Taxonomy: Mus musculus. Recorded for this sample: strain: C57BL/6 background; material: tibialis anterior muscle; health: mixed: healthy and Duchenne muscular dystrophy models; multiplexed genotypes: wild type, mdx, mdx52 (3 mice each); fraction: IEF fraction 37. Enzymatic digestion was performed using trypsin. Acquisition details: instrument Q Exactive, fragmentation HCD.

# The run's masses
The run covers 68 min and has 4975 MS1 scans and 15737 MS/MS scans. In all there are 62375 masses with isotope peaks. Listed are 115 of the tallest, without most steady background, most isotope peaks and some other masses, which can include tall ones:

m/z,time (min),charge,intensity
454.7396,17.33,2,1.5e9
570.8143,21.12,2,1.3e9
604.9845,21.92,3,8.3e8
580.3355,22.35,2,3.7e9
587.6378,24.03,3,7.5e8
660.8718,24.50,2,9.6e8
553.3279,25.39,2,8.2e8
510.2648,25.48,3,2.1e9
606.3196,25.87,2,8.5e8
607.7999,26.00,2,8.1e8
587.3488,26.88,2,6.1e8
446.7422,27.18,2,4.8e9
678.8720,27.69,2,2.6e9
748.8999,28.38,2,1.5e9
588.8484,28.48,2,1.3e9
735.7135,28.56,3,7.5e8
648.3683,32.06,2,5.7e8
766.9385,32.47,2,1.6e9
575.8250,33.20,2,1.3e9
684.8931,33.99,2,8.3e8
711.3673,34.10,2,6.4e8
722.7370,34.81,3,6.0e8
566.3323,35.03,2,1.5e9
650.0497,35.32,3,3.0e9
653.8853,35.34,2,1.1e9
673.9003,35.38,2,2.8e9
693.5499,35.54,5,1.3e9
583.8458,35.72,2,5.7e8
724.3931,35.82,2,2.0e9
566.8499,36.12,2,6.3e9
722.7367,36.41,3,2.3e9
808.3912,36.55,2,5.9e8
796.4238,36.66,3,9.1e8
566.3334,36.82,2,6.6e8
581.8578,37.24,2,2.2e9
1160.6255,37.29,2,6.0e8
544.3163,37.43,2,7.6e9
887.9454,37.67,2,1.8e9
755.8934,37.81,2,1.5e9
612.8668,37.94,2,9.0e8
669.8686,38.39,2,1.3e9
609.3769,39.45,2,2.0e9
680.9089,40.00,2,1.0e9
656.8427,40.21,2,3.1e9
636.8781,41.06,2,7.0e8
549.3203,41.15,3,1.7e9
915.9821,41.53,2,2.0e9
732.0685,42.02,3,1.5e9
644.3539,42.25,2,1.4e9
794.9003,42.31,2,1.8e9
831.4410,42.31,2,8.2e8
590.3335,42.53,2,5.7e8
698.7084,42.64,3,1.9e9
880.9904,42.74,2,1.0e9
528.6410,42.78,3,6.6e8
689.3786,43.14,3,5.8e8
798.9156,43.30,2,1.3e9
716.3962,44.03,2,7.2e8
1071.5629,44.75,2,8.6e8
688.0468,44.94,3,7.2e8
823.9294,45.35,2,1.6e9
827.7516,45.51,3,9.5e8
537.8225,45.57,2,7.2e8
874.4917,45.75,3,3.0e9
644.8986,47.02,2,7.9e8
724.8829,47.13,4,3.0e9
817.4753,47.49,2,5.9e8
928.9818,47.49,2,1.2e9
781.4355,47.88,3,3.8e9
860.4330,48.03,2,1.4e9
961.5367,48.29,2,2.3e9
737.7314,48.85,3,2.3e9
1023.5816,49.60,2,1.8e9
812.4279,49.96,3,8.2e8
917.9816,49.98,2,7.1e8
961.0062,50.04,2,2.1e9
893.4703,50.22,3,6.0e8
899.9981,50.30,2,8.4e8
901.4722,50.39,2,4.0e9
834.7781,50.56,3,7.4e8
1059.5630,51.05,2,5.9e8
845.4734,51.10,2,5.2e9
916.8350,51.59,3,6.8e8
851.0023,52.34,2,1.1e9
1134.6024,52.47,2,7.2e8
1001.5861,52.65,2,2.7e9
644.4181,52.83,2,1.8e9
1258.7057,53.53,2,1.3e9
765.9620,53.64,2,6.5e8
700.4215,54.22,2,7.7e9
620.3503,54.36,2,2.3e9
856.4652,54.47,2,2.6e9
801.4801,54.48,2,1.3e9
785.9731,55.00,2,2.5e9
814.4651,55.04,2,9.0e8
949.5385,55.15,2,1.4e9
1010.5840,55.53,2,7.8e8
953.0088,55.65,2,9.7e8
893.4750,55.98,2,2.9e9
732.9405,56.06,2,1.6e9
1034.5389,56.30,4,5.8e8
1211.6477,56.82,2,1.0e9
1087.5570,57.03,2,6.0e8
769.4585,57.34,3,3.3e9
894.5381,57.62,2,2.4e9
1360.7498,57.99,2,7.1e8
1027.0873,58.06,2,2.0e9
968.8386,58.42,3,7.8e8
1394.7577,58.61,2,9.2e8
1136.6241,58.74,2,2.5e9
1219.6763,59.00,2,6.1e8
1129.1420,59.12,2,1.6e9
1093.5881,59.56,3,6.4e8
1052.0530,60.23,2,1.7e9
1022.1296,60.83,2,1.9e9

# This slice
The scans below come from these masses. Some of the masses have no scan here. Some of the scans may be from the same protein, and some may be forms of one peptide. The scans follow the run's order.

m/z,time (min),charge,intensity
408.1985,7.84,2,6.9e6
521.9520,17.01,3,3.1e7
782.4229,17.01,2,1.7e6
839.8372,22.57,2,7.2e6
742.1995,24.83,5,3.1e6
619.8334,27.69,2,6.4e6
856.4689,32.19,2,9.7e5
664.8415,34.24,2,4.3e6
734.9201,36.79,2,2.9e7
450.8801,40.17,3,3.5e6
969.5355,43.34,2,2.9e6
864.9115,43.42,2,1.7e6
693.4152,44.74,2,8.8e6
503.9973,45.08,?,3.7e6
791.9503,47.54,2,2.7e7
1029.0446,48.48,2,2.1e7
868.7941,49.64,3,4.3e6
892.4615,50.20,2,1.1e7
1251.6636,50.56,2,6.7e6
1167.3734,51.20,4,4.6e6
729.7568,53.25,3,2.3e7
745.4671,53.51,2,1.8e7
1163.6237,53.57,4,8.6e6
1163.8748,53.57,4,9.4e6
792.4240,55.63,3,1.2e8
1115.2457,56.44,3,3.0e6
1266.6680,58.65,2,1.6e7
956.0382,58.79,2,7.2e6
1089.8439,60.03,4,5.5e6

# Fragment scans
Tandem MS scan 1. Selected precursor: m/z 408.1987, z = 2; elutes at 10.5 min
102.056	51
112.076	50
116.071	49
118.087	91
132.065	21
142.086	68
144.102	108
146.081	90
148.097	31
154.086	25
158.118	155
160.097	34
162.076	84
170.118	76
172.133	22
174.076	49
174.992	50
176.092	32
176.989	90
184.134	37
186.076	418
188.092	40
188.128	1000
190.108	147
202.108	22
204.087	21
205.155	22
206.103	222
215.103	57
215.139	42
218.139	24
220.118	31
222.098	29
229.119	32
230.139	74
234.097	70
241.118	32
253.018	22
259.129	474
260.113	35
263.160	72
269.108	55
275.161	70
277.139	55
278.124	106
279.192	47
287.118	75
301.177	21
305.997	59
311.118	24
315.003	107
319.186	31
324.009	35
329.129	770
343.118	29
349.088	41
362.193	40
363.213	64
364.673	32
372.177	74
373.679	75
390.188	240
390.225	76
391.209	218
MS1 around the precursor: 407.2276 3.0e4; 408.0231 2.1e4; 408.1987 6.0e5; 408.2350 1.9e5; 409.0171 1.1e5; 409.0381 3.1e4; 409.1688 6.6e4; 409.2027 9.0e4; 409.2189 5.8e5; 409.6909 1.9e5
Candidates, best first: none found

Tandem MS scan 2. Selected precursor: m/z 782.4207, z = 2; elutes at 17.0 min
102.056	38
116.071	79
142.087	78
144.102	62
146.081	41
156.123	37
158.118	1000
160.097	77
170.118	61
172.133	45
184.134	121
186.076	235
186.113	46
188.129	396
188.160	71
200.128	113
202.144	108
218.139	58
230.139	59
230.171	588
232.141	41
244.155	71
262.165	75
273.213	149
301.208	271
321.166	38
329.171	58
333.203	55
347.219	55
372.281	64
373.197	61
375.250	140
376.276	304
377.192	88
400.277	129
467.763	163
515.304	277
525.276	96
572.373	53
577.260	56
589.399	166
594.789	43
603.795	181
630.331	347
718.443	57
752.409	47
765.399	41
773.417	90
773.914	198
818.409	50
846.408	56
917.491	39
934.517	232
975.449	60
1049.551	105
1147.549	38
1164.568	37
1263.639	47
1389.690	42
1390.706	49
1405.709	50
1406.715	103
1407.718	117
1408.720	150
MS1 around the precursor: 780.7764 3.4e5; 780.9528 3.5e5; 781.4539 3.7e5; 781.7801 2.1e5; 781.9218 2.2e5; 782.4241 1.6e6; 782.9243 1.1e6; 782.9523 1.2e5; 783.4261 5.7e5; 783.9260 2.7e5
Candidates, best first:
1) (+229.16)-AVDDSEEGRK(+229.16)	very strong
Peaks accounted for: y1 376.276, y3 589.399, y4 718.443, y6 934.517, y6(2+) 467.763, y7 1049.551, y7(2+) 525.276, y8 1164.568, y9 1263.639, b1 301.208, b2 400.277, b3 515.304, b4 630.331, b6 846.408, b7 975.449, b9(2+) 594.789, y3-NH3 572.373, y6-NH3 917.491, y8-NH3 1147.549, a1 273.213, a2 372.281, a6 818.409, prec-H2O(2+) 773.417, prec-NH3(2+) 773.914, imm(E) 102.056, intact tag 230.171

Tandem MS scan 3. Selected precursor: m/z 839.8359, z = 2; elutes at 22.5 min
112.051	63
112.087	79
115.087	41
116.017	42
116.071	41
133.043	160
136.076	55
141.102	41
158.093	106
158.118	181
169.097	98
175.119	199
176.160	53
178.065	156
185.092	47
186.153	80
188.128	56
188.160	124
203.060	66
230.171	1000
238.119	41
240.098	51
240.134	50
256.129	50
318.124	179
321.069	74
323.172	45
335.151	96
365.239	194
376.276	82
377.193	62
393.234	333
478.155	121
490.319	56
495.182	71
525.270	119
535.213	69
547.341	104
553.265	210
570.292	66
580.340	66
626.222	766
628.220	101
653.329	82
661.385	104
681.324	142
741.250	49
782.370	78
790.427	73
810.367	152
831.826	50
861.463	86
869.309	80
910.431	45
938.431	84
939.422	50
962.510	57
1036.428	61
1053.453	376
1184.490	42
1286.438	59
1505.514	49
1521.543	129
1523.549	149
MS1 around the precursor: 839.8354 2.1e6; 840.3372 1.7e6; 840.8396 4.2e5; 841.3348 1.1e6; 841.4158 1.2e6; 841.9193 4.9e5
Candidates, best first:
1) (+229.16)-YC(+57.02)QEQDMC(+57.02)C(+57.02)R	very strong
Peaks accounted for: y1 175.119, y2 335.151, y3 495.182, y4 626.222, y5 741.250, y6 869.309, y9 1286.438, b1 393.234, b2 553.265, b3 681.324, b4 810.367, b5 938.431, b6 1053.453, b7 1184.490, y1-NH3 158.093, y2-NH3 318.124, y3-NH3 478.155, b6-NH3 1036.428, a1 365.239, a2 525.270, a3 653.329, a4 782.370, a5 910.431, internal-C(+57.02)C(+57.02) 321.069, imm(R-NH3) 112.087, imm(C(cam)) 133.043, imm(Y) 136.076, intact tag 230.171

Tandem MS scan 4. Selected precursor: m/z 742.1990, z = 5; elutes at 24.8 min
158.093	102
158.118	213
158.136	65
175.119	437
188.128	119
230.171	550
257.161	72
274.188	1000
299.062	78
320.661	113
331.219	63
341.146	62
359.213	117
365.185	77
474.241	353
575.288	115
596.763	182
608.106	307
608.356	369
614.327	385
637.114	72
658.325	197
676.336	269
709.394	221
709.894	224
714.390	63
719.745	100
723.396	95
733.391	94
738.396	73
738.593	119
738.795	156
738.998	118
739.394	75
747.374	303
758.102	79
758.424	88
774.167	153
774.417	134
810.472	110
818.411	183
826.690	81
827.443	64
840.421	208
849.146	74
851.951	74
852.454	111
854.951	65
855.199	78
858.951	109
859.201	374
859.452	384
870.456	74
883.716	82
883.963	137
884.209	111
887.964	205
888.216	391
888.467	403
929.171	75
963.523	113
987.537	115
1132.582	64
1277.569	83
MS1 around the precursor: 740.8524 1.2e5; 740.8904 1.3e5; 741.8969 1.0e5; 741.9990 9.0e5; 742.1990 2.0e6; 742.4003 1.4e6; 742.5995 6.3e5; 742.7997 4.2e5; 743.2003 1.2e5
Candidates, best first:
1) (+229.16)-EDTTAASQEDTGK(+229.16)K(+229.16)EETK(+229.16)PEPNEVR via the M+1 peak	very strong
Peaks accounted for: y1 175.119, y2 274.188, y5 614.327, y7 840.421, y10(2+) 714.390, y15(3+) 810.472, y19(3+) 963.523, b1 359.213, b2 474.241, b3 575.288, b4 676.336, b5 747.374, b6 818.411, b10 1277.569, y1-NH3 158.093, y2-NH3 257.161, b4-H2O 658.325, a1 331.219, prec-H2O(5+) 738.396, prec-NH3(5+) 738.593, internal-EPN 341.146, intact tag 230.171, prec-NH3(5+) isotope 738.795, prec-NH3(5+) 2nd isotope 738.998

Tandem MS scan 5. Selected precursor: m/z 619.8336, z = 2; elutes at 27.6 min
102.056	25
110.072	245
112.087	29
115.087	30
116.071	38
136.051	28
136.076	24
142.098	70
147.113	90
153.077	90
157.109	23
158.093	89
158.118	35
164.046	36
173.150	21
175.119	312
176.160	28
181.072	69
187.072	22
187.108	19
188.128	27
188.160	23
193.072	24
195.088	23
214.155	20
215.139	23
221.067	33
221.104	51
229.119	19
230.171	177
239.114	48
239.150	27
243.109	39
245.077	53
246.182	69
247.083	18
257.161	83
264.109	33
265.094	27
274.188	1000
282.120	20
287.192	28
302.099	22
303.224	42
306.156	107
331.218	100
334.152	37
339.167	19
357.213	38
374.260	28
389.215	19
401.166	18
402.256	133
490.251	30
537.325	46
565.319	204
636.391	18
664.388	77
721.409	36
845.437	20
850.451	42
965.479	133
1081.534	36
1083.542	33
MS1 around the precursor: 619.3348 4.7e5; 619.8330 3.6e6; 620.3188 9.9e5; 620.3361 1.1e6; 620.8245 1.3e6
Candidates, best first:
1) (+229.16)-TAYVGEN(+0.98)VR	very strong
Peaks accounted for: y1 175.119, y2 274.188, y3 389.215, b1 331.218, b2 402.256, b3 565.319, b4 664.388, b5 721.409, b6 850.451, b7 965.479, y1-H2O 157.109, y1-NH3 158.093, y2-NH3 257.161, a1 303.224, a2 374.260, a3 537.325, a4 636.391, internal-GE 187.072, internal-EN(+0.98) 245.077, internal-GEN(+0.98) 302.099, internal-VGEN(+0.98) 401.166, imm(E) 102.056, imm(R-NH3) 112.087, imm(Y) 136.076, intact tag 230.171

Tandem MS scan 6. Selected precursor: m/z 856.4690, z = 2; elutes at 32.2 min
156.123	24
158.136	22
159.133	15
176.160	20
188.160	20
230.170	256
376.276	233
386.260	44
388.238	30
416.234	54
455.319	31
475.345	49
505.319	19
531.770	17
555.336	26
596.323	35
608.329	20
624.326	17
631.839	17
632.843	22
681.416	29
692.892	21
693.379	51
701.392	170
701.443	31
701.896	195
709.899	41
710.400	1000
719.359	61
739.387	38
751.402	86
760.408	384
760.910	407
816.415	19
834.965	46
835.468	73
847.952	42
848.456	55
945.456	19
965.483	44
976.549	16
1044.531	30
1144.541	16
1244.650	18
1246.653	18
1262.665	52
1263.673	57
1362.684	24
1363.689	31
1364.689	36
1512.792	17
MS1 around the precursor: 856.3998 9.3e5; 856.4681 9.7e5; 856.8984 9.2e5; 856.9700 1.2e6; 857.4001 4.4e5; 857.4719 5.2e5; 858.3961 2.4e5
Candidates, best first:
1) (+229.16)-GEYRLQ(+0.98)TEEK(+229.16)	very weak
2) (+229.16)-GEYRLQTEEK(+229.16) via the M+1 peak	very weak
Either deamidation, or the instrument picked a heavier isotope.
Peaks accounted for, taking the likeliest candidate: y1 376.276, y2 505.319, b2 416.234, a2 388.238, prec-NH3(2+) 847.952, intact tag 230.170, prec-NH3(2+) isotope 848.456

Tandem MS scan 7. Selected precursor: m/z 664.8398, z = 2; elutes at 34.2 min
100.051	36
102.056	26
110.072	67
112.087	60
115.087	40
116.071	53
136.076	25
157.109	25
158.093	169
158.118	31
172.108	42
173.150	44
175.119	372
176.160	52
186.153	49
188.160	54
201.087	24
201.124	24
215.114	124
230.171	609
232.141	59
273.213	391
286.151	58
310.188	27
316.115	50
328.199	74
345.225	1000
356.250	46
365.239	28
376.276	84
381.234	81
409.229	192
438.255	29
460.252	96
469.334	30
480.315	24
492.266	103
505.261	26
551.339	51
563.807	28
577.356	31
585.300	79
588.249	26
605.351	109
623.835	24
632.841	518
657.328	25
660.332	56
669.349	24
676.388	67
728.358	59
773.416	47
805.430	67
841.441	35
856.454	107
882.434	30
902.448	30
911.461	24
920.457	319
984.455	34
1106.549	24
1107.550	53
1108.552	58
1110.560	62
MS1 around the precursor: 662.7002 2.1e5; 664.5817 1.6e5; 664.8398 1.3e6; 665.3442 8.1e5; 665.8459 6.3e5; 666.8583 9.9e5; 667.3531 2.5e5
Candidates, best first:
1) (+229.16)-YM(+31.99)IAEDLGR	strong
Peaks accounted for: y1 175.119, y2 232.141, y3 345.225, y4 460.252, y6 660.332, y7 773.416, b3 669.349, b6 984.455, y1-H2O 157.109, y1-NH3 158.093, y2-NH3 215.114, y3-NH3 328.199, a1 365.239, internal-AED 316.115, imm(E) 102.056, imm(R-NH3) 112.087, imm(Y) 136.076, intact tag 230.171

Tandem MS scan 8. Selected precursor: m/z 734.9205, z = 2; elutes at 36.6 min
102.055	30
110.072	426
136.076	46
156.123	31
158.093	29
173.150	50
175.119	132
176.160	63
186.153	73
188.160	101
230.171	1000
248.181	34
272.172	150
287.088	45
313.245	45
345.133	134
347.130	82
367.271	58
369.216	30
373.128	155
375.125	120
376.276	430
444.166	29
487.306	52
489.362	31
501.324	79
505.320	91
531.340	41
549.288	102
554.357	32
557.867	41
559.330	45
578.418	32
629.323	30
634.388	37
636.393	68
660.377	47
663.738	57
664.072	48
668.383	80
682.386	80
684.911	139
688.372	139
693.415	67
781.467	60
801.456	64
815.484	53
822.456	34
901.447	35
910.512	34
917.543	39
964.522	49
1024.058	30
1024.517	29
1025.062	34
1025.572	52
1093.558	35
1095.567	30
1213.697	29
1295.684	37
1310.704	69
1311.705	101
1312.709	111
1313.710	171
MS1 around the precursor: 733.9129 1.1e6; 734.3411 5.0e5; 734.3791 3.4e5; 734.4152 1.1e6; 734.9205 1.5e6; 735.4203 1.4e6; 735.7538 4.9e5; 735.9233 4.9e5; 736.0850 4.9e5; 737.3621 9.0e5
Candidates, best first:
1) (+229.16)-TK(+100.02)ELYEK(+229.16)	strong
Peaks accounted for: y1 376.276, y2 505.320, y3 668.383, y4 781.467, y5 910.512, b2 559.330, b3 688.372, b4 801.456, b5 964.522, b6 1093.558, y2-H2O 487.306, a2 531.340, a3 660.377, imm(E) 102.055, imm(Y) 136.076, intact tag 230.171

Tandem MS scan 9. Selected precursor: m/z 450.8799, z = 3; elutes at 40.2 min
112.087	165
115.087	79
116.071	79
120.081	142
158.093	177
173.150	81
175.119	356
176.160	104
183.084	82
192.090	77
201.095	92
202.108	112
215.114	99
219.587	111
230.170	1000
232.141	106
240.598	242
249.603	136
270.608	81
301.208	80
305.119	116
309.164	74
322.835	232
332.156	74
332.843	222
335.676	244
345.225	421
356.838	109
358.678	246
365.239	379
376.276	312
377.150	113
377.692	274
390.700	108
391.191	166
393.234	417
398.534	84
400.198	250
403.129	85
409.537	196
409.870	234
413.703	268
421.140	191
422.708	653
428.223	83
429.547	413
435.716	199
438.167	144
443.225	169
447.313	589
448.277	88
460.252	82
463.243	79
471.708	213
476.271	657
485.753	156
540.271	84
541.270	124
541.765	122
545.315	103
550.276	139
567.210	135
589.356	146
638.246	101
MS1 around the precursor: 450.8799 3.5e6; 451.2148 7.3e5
Relative to scan 7, the neutral mass is about 21.95 Da heavier. Shared peaks include scan 7's y1, y2 and y3.
Candidates, best first:
1) (+229.16)-YM(+15.99)IAEDLGR + a calcium ion in place of two protons (+37.947 Da) (site open)	strong
Peaks accounted for: y1 175.119, y2 232.141, y3 345.225, y4(2+) 249.603, b1 393.234, b2 540.271, y1-NH3 158.093, y2-NH3 215.114, y4-H2O(2+) 240.598, y5-H2O(2+) 305.119, b2-CH4SO 476.271, b3-CH4SO 589.356, a1 365.239, prec-CH4SO(3+) 429.547, imm(R-NH3) 112.087, intact tag 230.170

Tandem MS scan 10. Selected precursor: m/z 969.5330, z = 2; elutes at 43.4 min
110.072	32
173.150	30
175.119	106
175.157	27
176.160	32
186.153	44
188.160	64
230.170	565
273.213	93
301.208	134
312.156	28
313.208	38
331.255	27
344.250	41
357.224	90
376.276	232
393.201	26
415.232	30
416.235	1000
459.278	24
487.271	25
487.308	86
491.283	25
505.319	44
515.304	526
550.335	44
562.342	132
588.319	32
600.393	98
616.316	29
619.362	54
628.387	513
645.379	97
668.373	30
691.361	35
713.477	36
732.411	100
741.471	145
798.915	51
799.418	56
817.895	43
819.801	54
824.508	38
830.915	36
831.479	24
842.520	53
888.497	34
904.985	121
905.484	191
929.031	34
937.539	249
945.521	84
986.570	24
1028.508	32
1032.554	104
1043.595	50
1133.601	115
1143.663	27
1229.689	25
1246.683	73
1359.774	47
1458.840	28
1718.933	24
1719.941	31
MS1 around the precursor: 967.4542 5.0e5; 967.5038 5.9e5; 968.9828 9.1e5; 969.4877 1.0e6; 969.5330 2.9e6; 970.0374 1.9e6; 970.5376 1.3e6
Candidates, best first:
1) (+229.16)-ADVIITSGGVSM(+15.99)GEK(+229.16)	very strong
Peaks accounted for: y1 376.276, y2 505.319, y3 562.342, b1 301.208, b2 416.235, b3 515.304, b4 628.387, b5 741.471, b6 842.520, b8 986.570, b9 1043.595, b11 1229.689, y4-CH4SO 645.379, y4-H2O 691.361, y5-CH4SO 732.411, y6-CH4SO 831.479, y7-CH4SO 888.497, y8-CH4SO 945.521, y9-CH4SO 1032.554, y10-CH4SO 1133.601, y11-CH4SO 1246.683, y12-CH4SO 1359.774, y13-CH4SO 1458.840, b6-H2O 824.508, a1 273.213, a3 487.308, a4 600.393, a5 713.477, prec-CH4SO(2+) 937.539, intact tag 230.170

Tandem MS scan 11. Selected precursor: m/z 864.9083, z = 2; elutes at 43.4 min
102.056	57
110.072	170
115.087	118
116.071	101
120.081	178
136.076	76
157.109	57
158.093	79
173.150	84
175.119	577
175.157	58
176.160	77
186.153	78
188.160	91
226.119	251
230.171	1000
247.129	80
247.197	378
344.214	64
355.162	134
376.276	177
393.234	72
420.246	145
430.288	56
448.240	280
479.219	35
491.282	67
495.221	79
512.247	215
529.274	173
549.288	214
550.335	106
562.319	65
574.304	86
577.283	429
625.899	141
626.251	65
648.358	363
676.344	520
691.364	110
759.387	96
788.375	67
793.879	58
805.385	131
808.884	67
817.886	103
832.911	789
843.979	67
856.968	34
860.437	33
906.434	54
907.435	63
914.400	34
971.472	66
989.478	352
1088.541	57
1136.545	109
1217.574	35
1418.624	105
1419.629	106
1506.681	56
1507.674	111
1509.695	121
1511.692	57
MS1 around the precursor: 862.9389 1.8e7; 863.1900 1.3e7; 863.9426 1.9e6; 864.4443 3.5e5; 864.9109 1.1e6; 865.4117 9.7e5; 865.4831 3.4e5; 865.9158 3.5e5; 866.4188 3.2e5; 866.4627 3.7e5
Candidates, best first:
1) (+229.16)-W(+31.99)EVM(+15.99)TEFPQER	strong
Peaks accounted for: y1 175.119, y4 529.274, y6 805.385, y7 906.434, b1 448.240, b2 577.283, y1-H2O 157.109, y1-NH3 158.093, y4-NH3 512.247, y9-CH4SO 1088.541, y10-CH4SO 1217.574, b4-CH4SO 759.387, b5-CH4SO 860.437, b6-CH4SO 989.478, b7-CH4SO 1136.545, a1 420.246, a2 549.288, a3 648.358, prec-CH4SO(2+) 832.911, internal-PQE 355.162, imm(E) 102.056, imm(F) 120.081, intact tag 230.171

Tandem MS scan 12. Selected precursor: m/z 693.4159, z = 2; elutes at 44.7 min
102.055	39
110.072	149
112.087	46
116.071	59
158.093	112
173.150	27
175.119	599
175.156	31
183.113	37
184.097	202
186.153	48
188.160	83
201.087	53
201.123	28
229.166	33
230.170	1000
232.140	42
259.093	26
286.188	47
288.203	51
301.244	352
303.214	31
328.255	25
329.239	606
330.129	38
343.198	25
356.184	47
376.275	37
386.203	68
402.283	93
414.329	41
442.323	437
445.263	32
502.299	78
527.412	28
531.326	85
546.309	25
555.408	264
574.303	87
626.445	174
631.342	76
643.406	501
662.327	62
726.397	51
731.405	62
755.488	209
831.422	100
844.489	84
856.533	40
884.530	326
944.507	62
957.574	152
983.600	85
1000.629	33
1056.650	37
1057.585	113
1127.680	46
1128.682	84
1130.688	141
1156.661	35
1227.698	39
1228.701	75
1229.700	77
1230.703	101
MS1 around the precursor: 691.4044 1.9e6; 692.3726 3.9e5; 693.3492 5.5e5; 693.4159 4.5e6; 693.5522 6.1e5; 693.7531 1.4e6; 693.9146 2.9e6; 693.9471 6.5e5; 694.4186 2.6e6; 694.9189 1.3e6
Candidates, best first:
1) (+229.16)-VLIAEEVK(+100.02)R	strong
Peaks accounted for: y1 175.119, y3 502.299, y4 631.342, y6 831.422, y7 944.507, y8 1057.585, b1 329.239, b2 442.323, b3 555.408, b4 626.445, b5 755.488, b6 884.530, b7 983.600, y1-NH3 158.093, y2-NH3 386.203, a1 301.244, a2 414.329, a3 527.412, a6 856.533, internal-AE 201.087, internal-EE 259.093, internal-AEE 330.129, imm(E) 102.055, imm(R-NH3) 112.087, intact tag 230.170

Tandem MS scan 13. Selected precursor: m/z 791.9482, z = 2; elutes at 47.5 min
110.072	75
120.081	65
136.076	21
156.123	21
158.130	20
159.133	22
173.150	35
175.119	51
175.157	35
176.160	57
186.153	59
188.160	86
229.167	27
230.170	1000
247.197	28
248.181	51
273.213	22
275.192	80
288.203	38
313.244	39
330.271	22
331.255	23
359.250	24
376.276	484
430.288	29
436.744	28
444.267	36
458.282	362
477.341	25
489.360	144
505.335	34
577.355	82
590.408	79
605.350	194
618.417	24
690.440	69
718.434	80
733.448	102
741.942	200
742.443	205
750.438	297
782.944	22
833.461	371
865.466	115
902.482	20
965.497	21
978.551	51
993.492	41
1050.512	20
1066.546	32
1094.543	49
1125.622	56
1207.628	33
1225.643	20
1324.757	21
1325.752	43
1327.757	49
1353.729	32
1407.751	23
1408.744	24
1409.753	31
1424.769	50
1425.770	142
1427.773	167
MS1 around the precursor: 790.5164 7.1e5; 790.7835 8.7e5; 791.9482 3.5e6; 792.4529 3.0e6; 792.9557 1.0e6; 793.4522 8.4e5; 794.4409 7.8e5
Candidates, best first:
1) (+229.16)-K(+100.02)FIDC(+57.02)TLK(+229.16)	strong
Peaks accounted for: y1 376.276, y2 489.360, y3 590.408, y4 750.438, y5 865.466, y6 978.551, y7 1125.622, b1 458.282, b2 605.350, b3 718.434, b4 833.461, b5 993.492, b6 1094.543, b7 1207.628, y1-NH3 359.250, a1 430.288, a2 577.355, a3 690.440, a5 965.497, a6 1066.546, prec-H2O(2+) 782.944, imm(F) 120.081, intact tag 230.170

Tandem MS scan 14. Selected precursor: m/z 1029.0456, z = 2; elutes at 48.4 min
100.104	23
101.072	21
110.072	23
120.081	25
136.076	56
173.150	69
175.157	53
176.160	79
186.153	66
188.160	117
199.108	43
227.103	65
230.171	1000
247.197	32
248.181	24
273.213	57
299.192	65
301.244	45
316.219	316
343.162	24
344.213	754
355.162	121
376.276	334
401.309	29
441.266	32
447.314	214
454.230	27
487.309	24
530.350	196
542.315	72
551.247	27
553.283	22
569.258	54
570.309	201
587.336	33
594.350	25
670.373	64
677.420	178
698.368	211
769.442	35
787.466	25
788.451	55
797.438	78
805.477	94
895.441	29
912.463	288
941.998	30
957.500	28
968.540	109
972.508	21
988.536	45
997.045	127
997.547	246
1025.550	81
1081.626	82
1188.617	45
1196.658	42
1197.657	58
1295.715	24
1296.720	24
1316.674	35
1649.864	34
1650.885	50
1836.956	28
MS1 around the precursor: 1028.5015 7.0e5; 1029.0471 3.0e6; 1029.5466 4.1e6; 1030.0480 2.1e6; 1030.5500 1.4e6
Candidates, best first:
1) (+229.16)-NPEQVDLYQFM(+15.99)AK(+229.16)	very strong
Peaks accounted for: y1 376.276, y2 447.314, y3 594.350, b1 344.213, b2 441.266, b3 570.309, b4 698.368, b5 797.438, b6 912.463, b7 1025.550, b8 1188.617, b9 1316.674, y3-CH4SO 530.350, y4-CH4SO 677.420, y5-CH4SO 805.477, y6-CH4SO 968.540, y7-CH4SO 1081.626, y8-CH4SO 1196.658, y9-CH4SO 1295.715, b3-NH3 553.283, b6-NH3 895.441, a1 316.219, a3 542.315, a4 670.373, a5 769.442, a7 997.547, prec-CH4SO(2+) 997.045, internal-PE-CO 199.108, internal-PE 227.103, internal-QVD 343.162, internal-PEQ 355.162, internal-PEQV 454.230, internal-PEQVD 569.258, imm(Q) 101.072, imm(F) 120.081, imm(Y) 136.076, intact tag 230.171, y8-CH4SO isotope 1197.657, y9-CH4SO isotope 1296.720

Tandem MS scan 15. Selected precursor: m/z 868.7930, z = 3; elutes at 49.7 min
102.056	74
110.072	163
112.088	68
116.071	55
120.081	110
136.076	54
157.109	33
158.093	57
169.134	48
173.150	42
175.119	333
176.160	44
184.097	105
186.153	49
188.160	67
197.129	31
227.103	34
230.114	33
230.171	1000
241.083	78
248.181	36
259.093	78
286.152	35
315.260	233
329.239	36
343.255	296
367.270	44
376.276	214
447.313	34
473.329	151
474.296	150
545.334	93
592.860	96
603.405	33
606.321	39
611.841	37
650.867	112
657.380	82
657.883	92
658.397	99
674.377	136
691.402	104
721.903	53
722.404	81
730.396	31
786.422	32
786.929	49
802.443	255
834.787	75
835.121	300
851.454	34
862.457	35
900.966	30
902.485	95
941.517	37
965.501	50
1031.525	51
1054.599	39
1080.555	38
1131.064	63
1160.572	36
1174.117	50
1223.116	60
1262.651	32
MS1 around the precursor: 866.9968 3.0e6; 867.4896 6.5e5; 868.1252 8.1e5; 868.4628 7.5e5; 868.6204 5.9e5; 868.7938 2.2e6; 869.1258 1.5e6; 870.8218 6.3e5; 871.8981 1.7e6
Candidates, best first:
1) (+229.16)-IMAEK(+100.02)EEEELLRPVTTTQR via the M+2 peak	strong
Peaks accounted for: y1 175.119, y5 606.321, y7 802.443, y10(2+) 592.860, y11(2+) 657.380, y12(2+) 721.903, y13(2+) 786.422, b1 343.255, b2 474.296, b3 545.334, b4 674.377, b5 902.485, b6 1031.525, b7 1160.572, b12(2+) 900.966, y1-H2O 157.109, y1-NH3 158.093, y2-NH3 286.152, y8-NH3 941.517, y9-NH3 1054.599, a1 315.260, prec-NH3(3+) 862.457, imm(E) 102.056, imm(R-NH3) 112.088, intact tag 230.171, y11(2+) isotope 657.883, y12(2+) isotope 722.404, y13(2+) isotope 786.929

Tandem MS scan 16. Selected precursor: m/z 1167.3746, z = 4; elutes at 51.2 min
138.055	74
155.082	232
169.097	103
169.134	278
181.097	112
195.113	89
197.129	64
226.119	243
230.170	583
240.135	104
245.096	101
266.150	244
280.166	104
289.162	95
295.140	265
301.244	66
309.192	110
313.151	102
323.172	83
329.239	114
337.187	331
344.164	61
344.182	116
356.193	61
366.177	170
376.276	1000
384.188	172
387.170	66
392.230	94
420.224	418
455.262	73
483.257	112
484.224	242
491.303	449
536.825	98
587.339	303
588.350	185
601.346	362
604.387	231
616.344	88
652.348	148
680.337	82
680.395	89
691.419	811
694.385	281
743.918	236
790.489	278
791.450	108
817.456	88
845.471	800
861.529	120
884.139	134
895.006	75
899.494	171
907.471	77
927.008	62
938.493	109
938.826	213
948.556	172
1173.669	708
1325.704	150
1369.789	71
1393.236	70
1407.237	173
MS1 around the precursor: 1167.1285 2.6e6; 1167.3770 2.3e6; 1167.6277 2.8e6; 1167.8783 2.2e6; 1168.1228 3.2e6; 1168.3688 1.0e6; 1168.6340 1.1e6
Candidates, best first:
1) (+229.16)-EK(+229.16)EVQEWVFSEGEK(+229.16)QEYPPAAM(+15.99)PVPGASAVSLDK(+229.16) via the M+1 peak	moderate
2) (+229.16)-EK(+229.16)EVQEWVFSEGEK(+229.16)QEYP(+15.99)PAAMPVPGASAVSLDK(+229.16) via the M+1 peak	very weak
3) (+229.16)-EK(+229.16)EVQEWVFSEGEK(+229.16)QEYPP(+15.99)AAMPVPGASAVSLDK(+229.16) via the M+1 peak	very weak
Positional isomers that this scan does not fully resolve.
Peaks accounted for, taking the likeliest candidate: y1 376.276, y2 491.303, y3 604.387, y4 691.419, y5 790.489, y6 861.529, y7 948.556, y10 1173.669, y10(2+) 587.339, y12 1369.789, y17(2+) 927.008, b5(2+) 536.825, b6(2+) 601.346, b7(2+) 694.385, b8(2+) 743.918, b9(2+) 817.456, b16(2+) 1325.704, b16(3+) 884.139, b17(2+) 1407.237, b17(3+) 938.493, y17-CH4SO(2+) 895.006, internal-PG 155.082, internal-PA 169.097, internal-PV-CO 169.134, internal-PP 195.113, internal-PV 197.129, internal-PGA 226.119, internal-PAA 240.135, internal-M(+15.99)P 245.096, internal-PPA 266.150, internal-PGAS 313.151, internal-PPAA 337.187, internal-M(+15.99)PV 344.164, internal-PGASA 384.188, internal-PAAM(+15.99) 387.170, internal-PGASAV 483.257, internal-PPAAM(+15.99) 484.224, intact tag 230.170, b17(3+) isotope 938.826

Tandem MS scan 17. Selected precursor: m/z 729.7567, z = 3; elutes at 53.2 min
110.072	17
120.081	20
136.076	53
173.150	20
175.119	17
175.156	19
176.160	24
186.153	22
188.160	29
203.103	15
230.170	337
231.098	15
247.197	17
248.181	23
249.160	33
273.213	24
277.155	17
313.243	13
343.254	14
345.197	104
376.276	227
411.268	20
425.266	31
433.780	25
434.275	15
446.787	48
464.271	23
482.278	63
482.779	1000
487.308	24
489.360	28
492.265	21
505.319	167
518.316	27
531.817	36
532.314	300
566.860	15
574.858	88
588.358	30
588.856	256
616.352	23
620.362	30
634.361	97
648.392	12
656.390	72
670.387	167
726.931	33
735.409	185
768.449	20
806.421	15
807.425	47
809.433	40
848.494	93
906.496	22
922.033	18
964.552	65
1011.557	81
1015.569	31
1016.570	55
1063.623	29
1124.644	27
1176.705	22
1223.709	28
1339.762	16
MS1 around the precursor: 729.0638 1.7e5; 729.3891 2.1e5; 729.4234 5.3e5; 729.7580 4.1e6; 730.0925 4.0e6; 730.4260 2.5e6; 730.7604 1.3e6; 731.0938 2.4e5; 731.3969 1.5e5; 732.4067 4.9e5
Candidates, best first:
1) (+229.16)-DFK(+229.16)DVIYLTEEK(+229.16)	very strong
Peaks accounted for: y1 376.276, y2 505.319, y3 634.361, y4 735.409, y5 848.494, y6 1011.557, y7 1124.644, y8 1223.709, y11(2+) 922.033, b1 345.197, b2 492.265, b3(2+) 425.266, b4 964.552, b4(2+) 482.779, b5 1063.623, b5(2+) 532.314, b6 1176.705, b6(2+) 588.856, b7 1339.762, b7(2+) 670.387, b8(2+) 726.931, b11(2+) 906.496, y2-H2O 487.308, y3-H2O 616.352, b9-H2O(2+) 768.449, a2 464.271, internal-TE-CO 203.103, internal-TE 231.098, internal-IY-CO 249.160, internal-IY 277.155, internal-FK(+229.16)D 620.362, imm(F) 120.081, imm(Y) 136.076, intact tag 230.170

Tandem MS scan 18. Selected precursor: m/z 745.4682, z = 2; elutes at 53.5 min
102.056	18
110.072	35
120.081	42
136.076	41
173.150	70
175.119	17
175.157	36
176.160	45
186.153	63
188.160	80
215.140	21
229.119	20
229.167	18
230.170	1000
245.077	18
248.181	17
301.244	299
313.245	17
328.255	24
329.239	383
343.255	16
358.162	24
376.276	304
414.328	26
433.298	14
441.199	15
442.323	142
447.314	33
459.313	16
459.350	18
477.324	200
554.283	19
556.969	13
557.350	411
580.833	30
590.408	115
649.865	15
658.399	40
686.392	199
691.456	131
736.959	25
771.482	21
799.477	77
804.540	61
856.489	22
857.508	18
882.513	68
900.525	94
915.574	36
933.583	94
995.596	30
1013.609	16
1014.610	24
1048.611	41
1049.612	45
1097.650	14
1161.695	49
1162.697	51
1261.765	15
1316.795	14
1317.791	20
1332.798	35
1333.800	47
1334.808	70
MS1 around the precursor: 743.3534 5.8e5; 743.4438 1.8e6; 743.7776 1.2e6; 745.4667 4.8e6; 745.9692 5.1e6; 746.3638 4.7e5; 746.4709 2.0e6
Candidates, best first:
1) (+229.16)-VLDELTLTK(+229.16)	very strong
Peaks accounted for: y1 376.276, y2 477.324, y3 590.408, y4 691.456, y5 804.540, y6 933.583, y7 1048.611, y8 1161.695, b1 329.239, b2 442.323, b3 557.350, b4 686.392, b5 799.477, b6 900.525, b7 1013.609, y2-H2O 459.313, y6-H2O 915.574, b6-H2O 882.513, b7-H2O 995.596, a1 301.244, a2 414.328, a4 658.399, a5 771.482, prec-NH3(2+) 736.959, internal-LT 215.140, internal-LD 229.119, internal-DE 245.077, internal-LDE 358.162, imm(E) 102.056, intact tag 230.170, y7 isotope 1049.612, y8 isotope 1162.697

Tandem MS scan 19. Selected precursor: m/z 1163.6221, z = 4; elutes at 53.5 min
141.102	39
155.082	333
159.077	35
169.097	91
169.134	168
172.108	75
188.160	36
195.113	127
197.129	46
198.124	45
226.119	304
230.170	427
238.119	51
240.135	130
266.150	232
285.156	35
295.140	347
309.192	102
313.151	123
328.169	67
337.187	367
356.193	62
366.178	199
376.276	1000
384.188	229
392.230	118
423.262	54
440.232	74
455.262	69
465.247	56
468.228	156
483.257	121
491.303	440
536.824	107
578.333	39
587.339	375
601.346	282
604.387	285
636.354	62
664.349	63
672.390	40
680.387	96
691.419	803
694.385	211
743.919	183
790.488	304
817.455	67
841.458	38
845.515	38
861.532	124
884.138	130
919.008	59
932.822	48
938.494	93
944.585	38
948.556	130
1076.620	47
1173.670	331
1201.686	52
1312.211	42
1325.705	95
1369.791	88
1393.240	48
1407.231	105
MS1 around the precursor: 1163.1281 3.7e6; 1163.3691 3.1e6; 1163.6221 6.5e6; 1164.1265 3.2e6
Candidates, best first:
1) (+229.16)-EK(+229.16)EVQEWVFSEGEK(+229.16)QEYPPAAMPVPGASAVSLDK(+229.16) via the M+2 peak	very strong
Peaks accounted for: y1 376.276, y2 491.303, y3 604.387, y4 691.419, y5 790.488, y6 861.532, y7 948.556, y9 1076.620, y10 1173.670, y10(2+) 587.339, y12 1369.791, y17(2+) 919.008, b3 845.515, b3(2+) 423.262, b4 944.585, b5(2+) 536.824, b6 1201.686, b6(2+) 601.346, b7(2+) 694.385, b8(2+) 743.919, b9(2+) 817.455, b16(2+) 1325.705, b16(3+) 884.138, b17(2+) 1407.231, b17(3+) 938.494, y10-H2O(2+) 578.333, internal-PA-CO 141.102, internal-PG 155.082, internal-AS 159.077, internal-PA 169.097, internal-PV-CO 169.134, internal-PP 195.113, internal-PV 197.129, internal-PGA 226.119, internal-PAA 240.135, internal-PPA 266.150, internal-PGAS 313.151, internal-MPV 328.169, internal-PPAA 337.187, internal-PGASA 384.188, internal-PPAAM 468.228, internal-PGASAV 483.257, internal-GEK(+229.16)Q 672.390, intact tag 230.170

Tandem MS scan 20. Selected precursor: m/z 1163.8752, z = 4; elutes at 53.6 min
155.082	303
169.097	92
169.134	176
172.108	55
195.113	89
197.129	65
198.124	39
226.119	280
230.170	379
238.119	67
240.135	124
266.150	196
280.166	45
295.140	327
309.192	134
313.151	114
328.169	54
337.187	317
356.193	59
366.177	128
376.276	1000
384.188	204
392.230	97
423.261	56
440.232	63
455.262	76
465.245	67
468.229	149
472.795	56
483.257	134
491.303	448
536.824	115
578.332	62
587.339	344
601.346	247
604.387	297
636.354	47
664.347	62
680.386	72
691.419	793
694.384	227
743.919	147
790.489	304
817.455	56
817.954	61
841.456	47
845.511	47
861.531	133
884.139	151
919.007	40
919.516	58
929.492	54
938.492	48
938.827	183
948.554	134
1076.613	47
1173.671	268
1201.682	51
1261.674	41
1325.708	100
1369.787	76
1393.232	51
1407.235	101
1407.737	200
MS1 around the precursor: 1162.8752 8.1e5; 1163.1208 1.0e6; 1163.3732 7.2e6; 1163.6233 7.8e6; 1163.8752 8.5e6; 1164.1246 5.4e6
Candidates, best first:
1) (+229.16)-EK(+229.16)EVQEWVFSEGEK(+229.16)QEYPPAAMPVPGASAVSLDK(+229.16) via the M+3 peak	very strong
Peaks accounted for: y1 376.276, y2 491.303, y3 604.387, y4 691.419, y5 790.489, y6 861.531, y7 948.554, y9 1076.613, y10 1173.671, y10(2+) 587.339, y12 1369.787, y17(2+) 919.007, b3 845.511, b3(2+) 423.261, b4(2+) 472.795, b5(2+) 536.824, b6 1201.682, b6(2+) 601.346, b7(2+) 694.384, b8(2+) 743.919, b9(2+) 817.455, b16(2+) 1325.708, b16(3+) 884.139, b17(2+) 1407.235, b17(3+) 938.492, y10-H2O(2+) 578.332, internal-PG 155.082, internal-PA 169.097, internal-PV-CO 169.134, internal-PP 195.113, internal-PV 197.129, internal-PGA 226.119, internal-PAA 240.135, internal-PPA 266.150, internal-PGAS 313.151, internal-MPV 328.169, internal-PPAA 337.187, internal-PGASA 384.188, internal-PPAAM 468.229, internal-PGASAV 483.257, intact tag 230.170, b9(2+) isotope 817.954, y17(2+) isotope 919.516, b17(3+) isotope 938.827, b17(2+) isotope 1407.737

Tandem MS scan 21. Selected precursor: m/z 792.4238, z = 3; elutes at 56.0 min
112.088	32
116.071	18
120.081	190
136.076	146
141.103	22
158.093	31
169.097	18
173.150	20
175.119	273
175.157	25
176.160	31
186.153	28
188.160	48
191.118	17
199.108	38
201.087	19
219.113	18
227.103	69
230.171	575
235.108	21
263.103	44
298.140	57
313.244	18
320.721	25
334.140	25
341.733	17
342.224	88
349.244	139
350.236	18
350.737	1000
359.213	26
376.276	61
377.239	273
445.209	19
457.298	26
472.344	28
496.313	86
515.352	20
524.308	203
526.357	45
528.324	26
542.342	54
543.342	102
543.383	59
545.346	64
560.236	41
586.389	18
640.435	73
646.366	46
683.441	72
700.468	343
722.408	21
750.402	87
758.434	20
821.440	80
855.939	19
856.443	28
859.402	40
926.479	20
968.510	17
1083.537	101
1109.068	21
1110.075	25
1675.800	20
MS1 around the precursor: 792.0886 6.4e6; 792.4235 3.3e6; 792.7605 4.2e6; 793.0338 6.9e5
Candidates, best first:
1) (+229.16)-FFPEAFDYAELDPAK(+229.16)R via the M+1 peak	very strong
Peaks accounted for: y1 175.119, y4 700.468, y4(2+) 350.737, y9(2+) 646.366, b1 377.239, b2 524.308, b4 750.402, b5 821.440, b6 968.510, b7 1083.537, y1-NH3 158.093, y2-NH3 515.352, y3-NH3 586.389, y4-NH3 683.441, y4-NH3(2+) 342.224, a1 349.244, a2 496.313, a4 722.408, internal-PA-CO 141.103, internal-PA 169.097, internal-AF-CO 191.118, internal-PE-CO 199.108, internal-EA 201.087, internal-AF 219.113, internal-PE 227.103, internal-YA 235.108, internal-FD 263.103, internal-PEA 298.140, internal-AFD 334.140, internal-FPEA 445.209, internal-PAK(+229.16) 526.357, internal-PEAFD 560.236, imm(R-NH3) 112.088, imm(F) 120.081, imm(Y) 136.076, intact tag 230.171

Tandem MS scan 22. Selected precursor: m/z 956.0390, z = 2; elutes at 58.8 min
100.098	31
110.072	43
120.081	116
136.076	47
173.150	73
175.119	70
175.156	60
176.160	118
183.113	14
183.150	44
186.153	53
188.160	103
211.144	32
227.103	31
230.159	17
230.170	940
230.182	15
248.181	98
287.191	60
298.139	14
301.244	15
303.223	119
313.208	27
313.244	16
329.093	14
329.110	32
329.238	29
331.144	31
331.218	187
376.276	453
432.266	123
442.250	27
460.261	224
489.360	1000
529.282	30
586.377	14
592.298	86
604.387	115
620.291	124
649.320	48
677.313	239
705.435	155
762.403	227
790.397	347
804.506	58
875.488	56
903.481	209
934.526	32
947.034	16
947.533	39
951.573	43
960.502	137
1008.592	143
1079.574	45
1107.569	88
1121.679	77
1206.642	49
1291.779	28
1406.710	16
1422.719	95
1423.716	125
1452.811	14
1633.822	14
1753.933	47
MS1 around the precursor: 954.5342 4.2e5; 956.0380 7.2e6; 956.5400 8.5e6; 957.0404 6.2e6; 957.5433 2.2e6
Candidates, best first:
1) (+229.16)-TEC(+57.02)GLLGFVTDLK(+229.16)	very strong
Peaks accounted for: y1 376.276, y2 489.360, y3 604.387, y4 705.435, y5 804.506, y6 951.573, y7 1008.592, y8 1121.679, y10 1291.779, b1 331.218, b2 460.261, b3 620.291, b4 677.313, b5 790.397, b6 903.481, b7 960.502, b8 1107.569, b9 1206.642, b11 1422.719, y3-H2O 586.377, b2-H2O 442.250, a1 303.223, a2 432.266, a3 592.298, a4 649.320, a5 762.403, a6 875.488, a8 1079.574, prec-H2O(2+) 947.034, prec-NH3(2+) 947.533, internal-C(+57.02)GL 331.144, imm(F) 120.081, intact tag 230.170, b11 isotope 1423.716

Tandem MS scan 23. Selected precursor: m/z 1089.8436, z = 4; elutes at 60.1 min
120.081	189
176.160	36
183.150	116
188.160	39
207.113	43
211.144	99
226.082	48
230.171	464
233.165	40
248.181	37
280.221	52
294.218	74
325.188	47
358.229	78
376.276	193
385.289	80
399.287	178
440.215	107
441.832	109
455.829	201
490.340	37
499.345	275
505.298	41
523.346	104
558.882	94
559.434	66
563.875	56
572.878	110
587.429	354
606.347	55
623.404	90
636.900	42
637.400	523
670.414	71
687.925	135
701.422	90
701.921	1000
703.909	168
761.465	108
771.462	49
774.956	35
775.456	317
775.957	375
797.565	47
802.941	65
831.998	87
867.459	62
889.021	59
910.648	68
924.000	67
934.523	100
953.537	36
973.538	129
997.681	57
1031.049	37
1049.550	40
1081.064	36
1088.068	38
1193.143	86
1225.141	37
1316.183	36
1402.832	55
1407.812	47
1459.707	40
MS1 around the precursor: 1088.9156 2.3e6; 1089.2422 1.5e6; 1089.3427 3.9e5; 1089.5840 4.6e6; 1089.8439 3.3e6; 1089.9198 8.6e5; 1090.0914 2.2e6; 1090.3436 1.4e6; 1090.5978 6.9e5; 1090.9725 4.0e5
Candidates, best first:
1) (+229.16)-K(+229.16)PLISFEEFINEPLNDVLEM(+15.99)DK(+229.16)DYTFFK(+229.16) via the M+2 peak	strong
2) (+229.16)-K(+229.16)PLISFEEFINEP(+15.99)LNDVLEMDK(+229.16)DYTFFK(+229.16) via the M+2 peak	very weak
Positional isomers that this scan does not fully resolve.
Peaks accounted for, taking the likeliest candidate: y1 376.276, y2 523.346, y3 670.414, y4 771.462, y5 934.523, y6 1049.550, y7(2+) 703.909, y16(2+) 1225.141, b1 587.429, b1(2+) 294.218, b3 797.565, b3(2+) 399.287, b4 910.648, b4(2+) 455.829, b5 997.681, b5(2+) 499.345, b6(2+) 572.878, b7(2+) 637.400, b8 1402.832, b8(2+) 701.921, b9(2+) 775.456, b10(2+) 831.998, b11(2+) 889.021, b12(2+) 953.537, y16-CH4SO(2+) 1193.143, b5-H2O(2+) 490.340, b6-H2O(2+) 563.875, a1 559.434, internal-PL-CO 183.150, internal-PL 211.144, internal-PLN 325.188, internal-PLND 440.215, imm(F) 120.081, intact tag 230.171, b9(2+) isotope 775.957

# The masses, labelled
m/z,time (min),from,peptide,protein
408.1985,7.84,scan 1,unknown,-
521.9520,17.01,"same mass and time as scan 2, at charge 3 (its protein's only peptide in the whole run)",(+229.16)-AVDDSEEGRK(+229.16),Cmya5 (rests on one peptide)
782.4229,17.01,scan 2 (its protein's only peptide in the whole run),(+229.16)-AVDDSEEGRK(+229.16),Cmya5 (rests on one peptide)
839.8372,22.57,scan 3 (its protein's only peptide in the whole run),(+229.16)-YC(+57.02)QEQDMC(+57.02)C(+57.02)R,Tinagl1 (rests on one peptide)
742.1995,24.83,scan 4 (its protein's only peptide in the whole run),(+229.16)-EDTTAASQEDTGK(+229.16)K(+229.16)EETK(+229.16)PEPNEVR via the M+1 peak,Smtnl1 (rests on one peptide)
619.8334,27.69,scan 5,(+229.16)-TAYVGEN(+0.98)VR,Ttn
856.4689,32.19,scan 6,(+229.16)-GEYRLQ(+0.98)TEEK(+229.16) (only a guess),"Ttn, if the peptide is right"
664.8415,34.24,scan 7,(+229.16)-YM(+31.99)IAEDLGR,Ttn
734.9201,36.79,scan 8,(+229.16)-TK(+100.02)ELYEK(+229.16),Ttn
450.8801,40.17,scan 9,"(+229.16)-YM(+15.99)IAEDLGR, carrying a calcium ion in place of two protons (+37.947 Da) at an undetermined site",Ttn
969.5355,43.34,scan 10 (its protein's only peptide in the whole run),(+229.16)-ADVIITSGGVSM(+15.99)GEK(+229.16),Gphn (rests on one peptide)
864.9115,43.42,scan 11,(+229.16)-W(+31.99)EVM(+15.99)TEFPQER,Klhl41
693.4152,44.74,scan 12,(+229.16)-VLIAEEVK(+100.02)R,Ttn
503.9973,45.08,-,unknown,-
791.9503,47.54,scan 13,(+229.16)-K(+100.02)FIDC(+57.02)TLK(+229.16),Klhl41
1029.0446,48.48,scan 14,(+229.16)-NPEQVDLYQFM(+15.99)AK(+229.16),Mars1
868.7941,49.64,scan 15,(+229.16)-IMAEK(+100.02)EEEELLRPVTTTQR via the M+2 peak,Ttn
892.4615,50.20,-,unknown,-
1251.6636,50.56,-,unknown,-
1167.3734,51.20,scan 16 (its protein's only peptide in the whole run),(+229.16)-EK(+229.16)EVQEWVFSEGEK(+229.16)QEYPPAAM(+15.99)PVPGASAVSLDK(+229.16) via the M+1 peak (site uncertain),Cmya5 (rests on one peptide)
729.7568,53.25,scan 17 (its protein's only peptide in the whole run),(+229.16)-DFK(+229.16)DVIYLTEEK(+229.16),Ube3a (rests on one peptide)
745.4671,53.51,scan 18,(+229.16)-VLDELTLTK(+229.16),"KRT10 of Homo sapiens (or a close relative), a contaminant"
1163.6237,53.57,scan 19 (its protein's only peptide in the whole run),(+229.16)-EK(+229.16)EVQEWVFSEGEK(+229.16)QEYPPAAMPVPGASAVSLDK(+229.16) via the M+2 peak,Cmya5 (rests on one peptide)
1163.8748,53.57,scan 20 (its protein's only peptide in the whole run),(+229.16)-EK(+229.16)EVQEWVFSEGEK(+229.16)QEYPPAAMPVPGASAVSLDK(+229.16) via the M+3 peak,Cmya5 (rests on one peptide)
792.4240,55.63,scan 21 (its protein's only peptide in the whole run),(+229.16)-FFPEAFDYAELDPAK(+229.16)R via the M+1 peak,Smtnl1 (rests on one peptide)
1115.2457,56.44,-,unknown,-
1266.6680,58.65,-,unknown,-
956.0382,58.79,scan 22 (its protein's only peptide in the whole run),(+229.16)-TEC(+57.02)GLLGFVTDLK(+229.16),Atp2b4 (rests on one peptide)
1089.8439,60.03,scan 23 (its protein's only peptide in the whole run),(+229.16)-K(+229.16)PLISFEEFINEPLNDVLEM(+15.99)DK(+229.16)DYTFFK(+229.16) via the M+2 peak (site uncertain),Ube3a (rests on one peptide)

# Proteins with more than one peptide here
- Scans 2, 16, 19 and 20: 2 peptides of Cardiomyopathy-associated protein 5 (Cmya5, Q70KF4). These scans cover residues 1907-1916 and 2321-2354 of its 3739 residues.
- Scans 4 and 21: 2 peptides of Smoothelin-like protein 1 (Smtnl1, Q99LM3). These scans cover residues 103-127 and 385-400 of its 459 residues.
- Scans 5, 7, 8, 9, 12 and 15: 5 peptides of Titin (Ttn, A2ASS6). These scans cover residues 33033-33048, 33488-33496, 33985-34003 and 34791-34799 of its 35213 residues. Scan 6 may belong here too.
- Scans 11 and 13: 2 peptides of Kelch-like protein 41 (Klhl41, A2AUC9). These scans cover residues 31-38 and 522-532 of its 606 residues.
- Scans 17 and 23: 2 peptides of Ubiquitin-protein ligase E3A (Ube3a, O08759). These scans cover residues 116-127 and 436-463 of its 870 residues.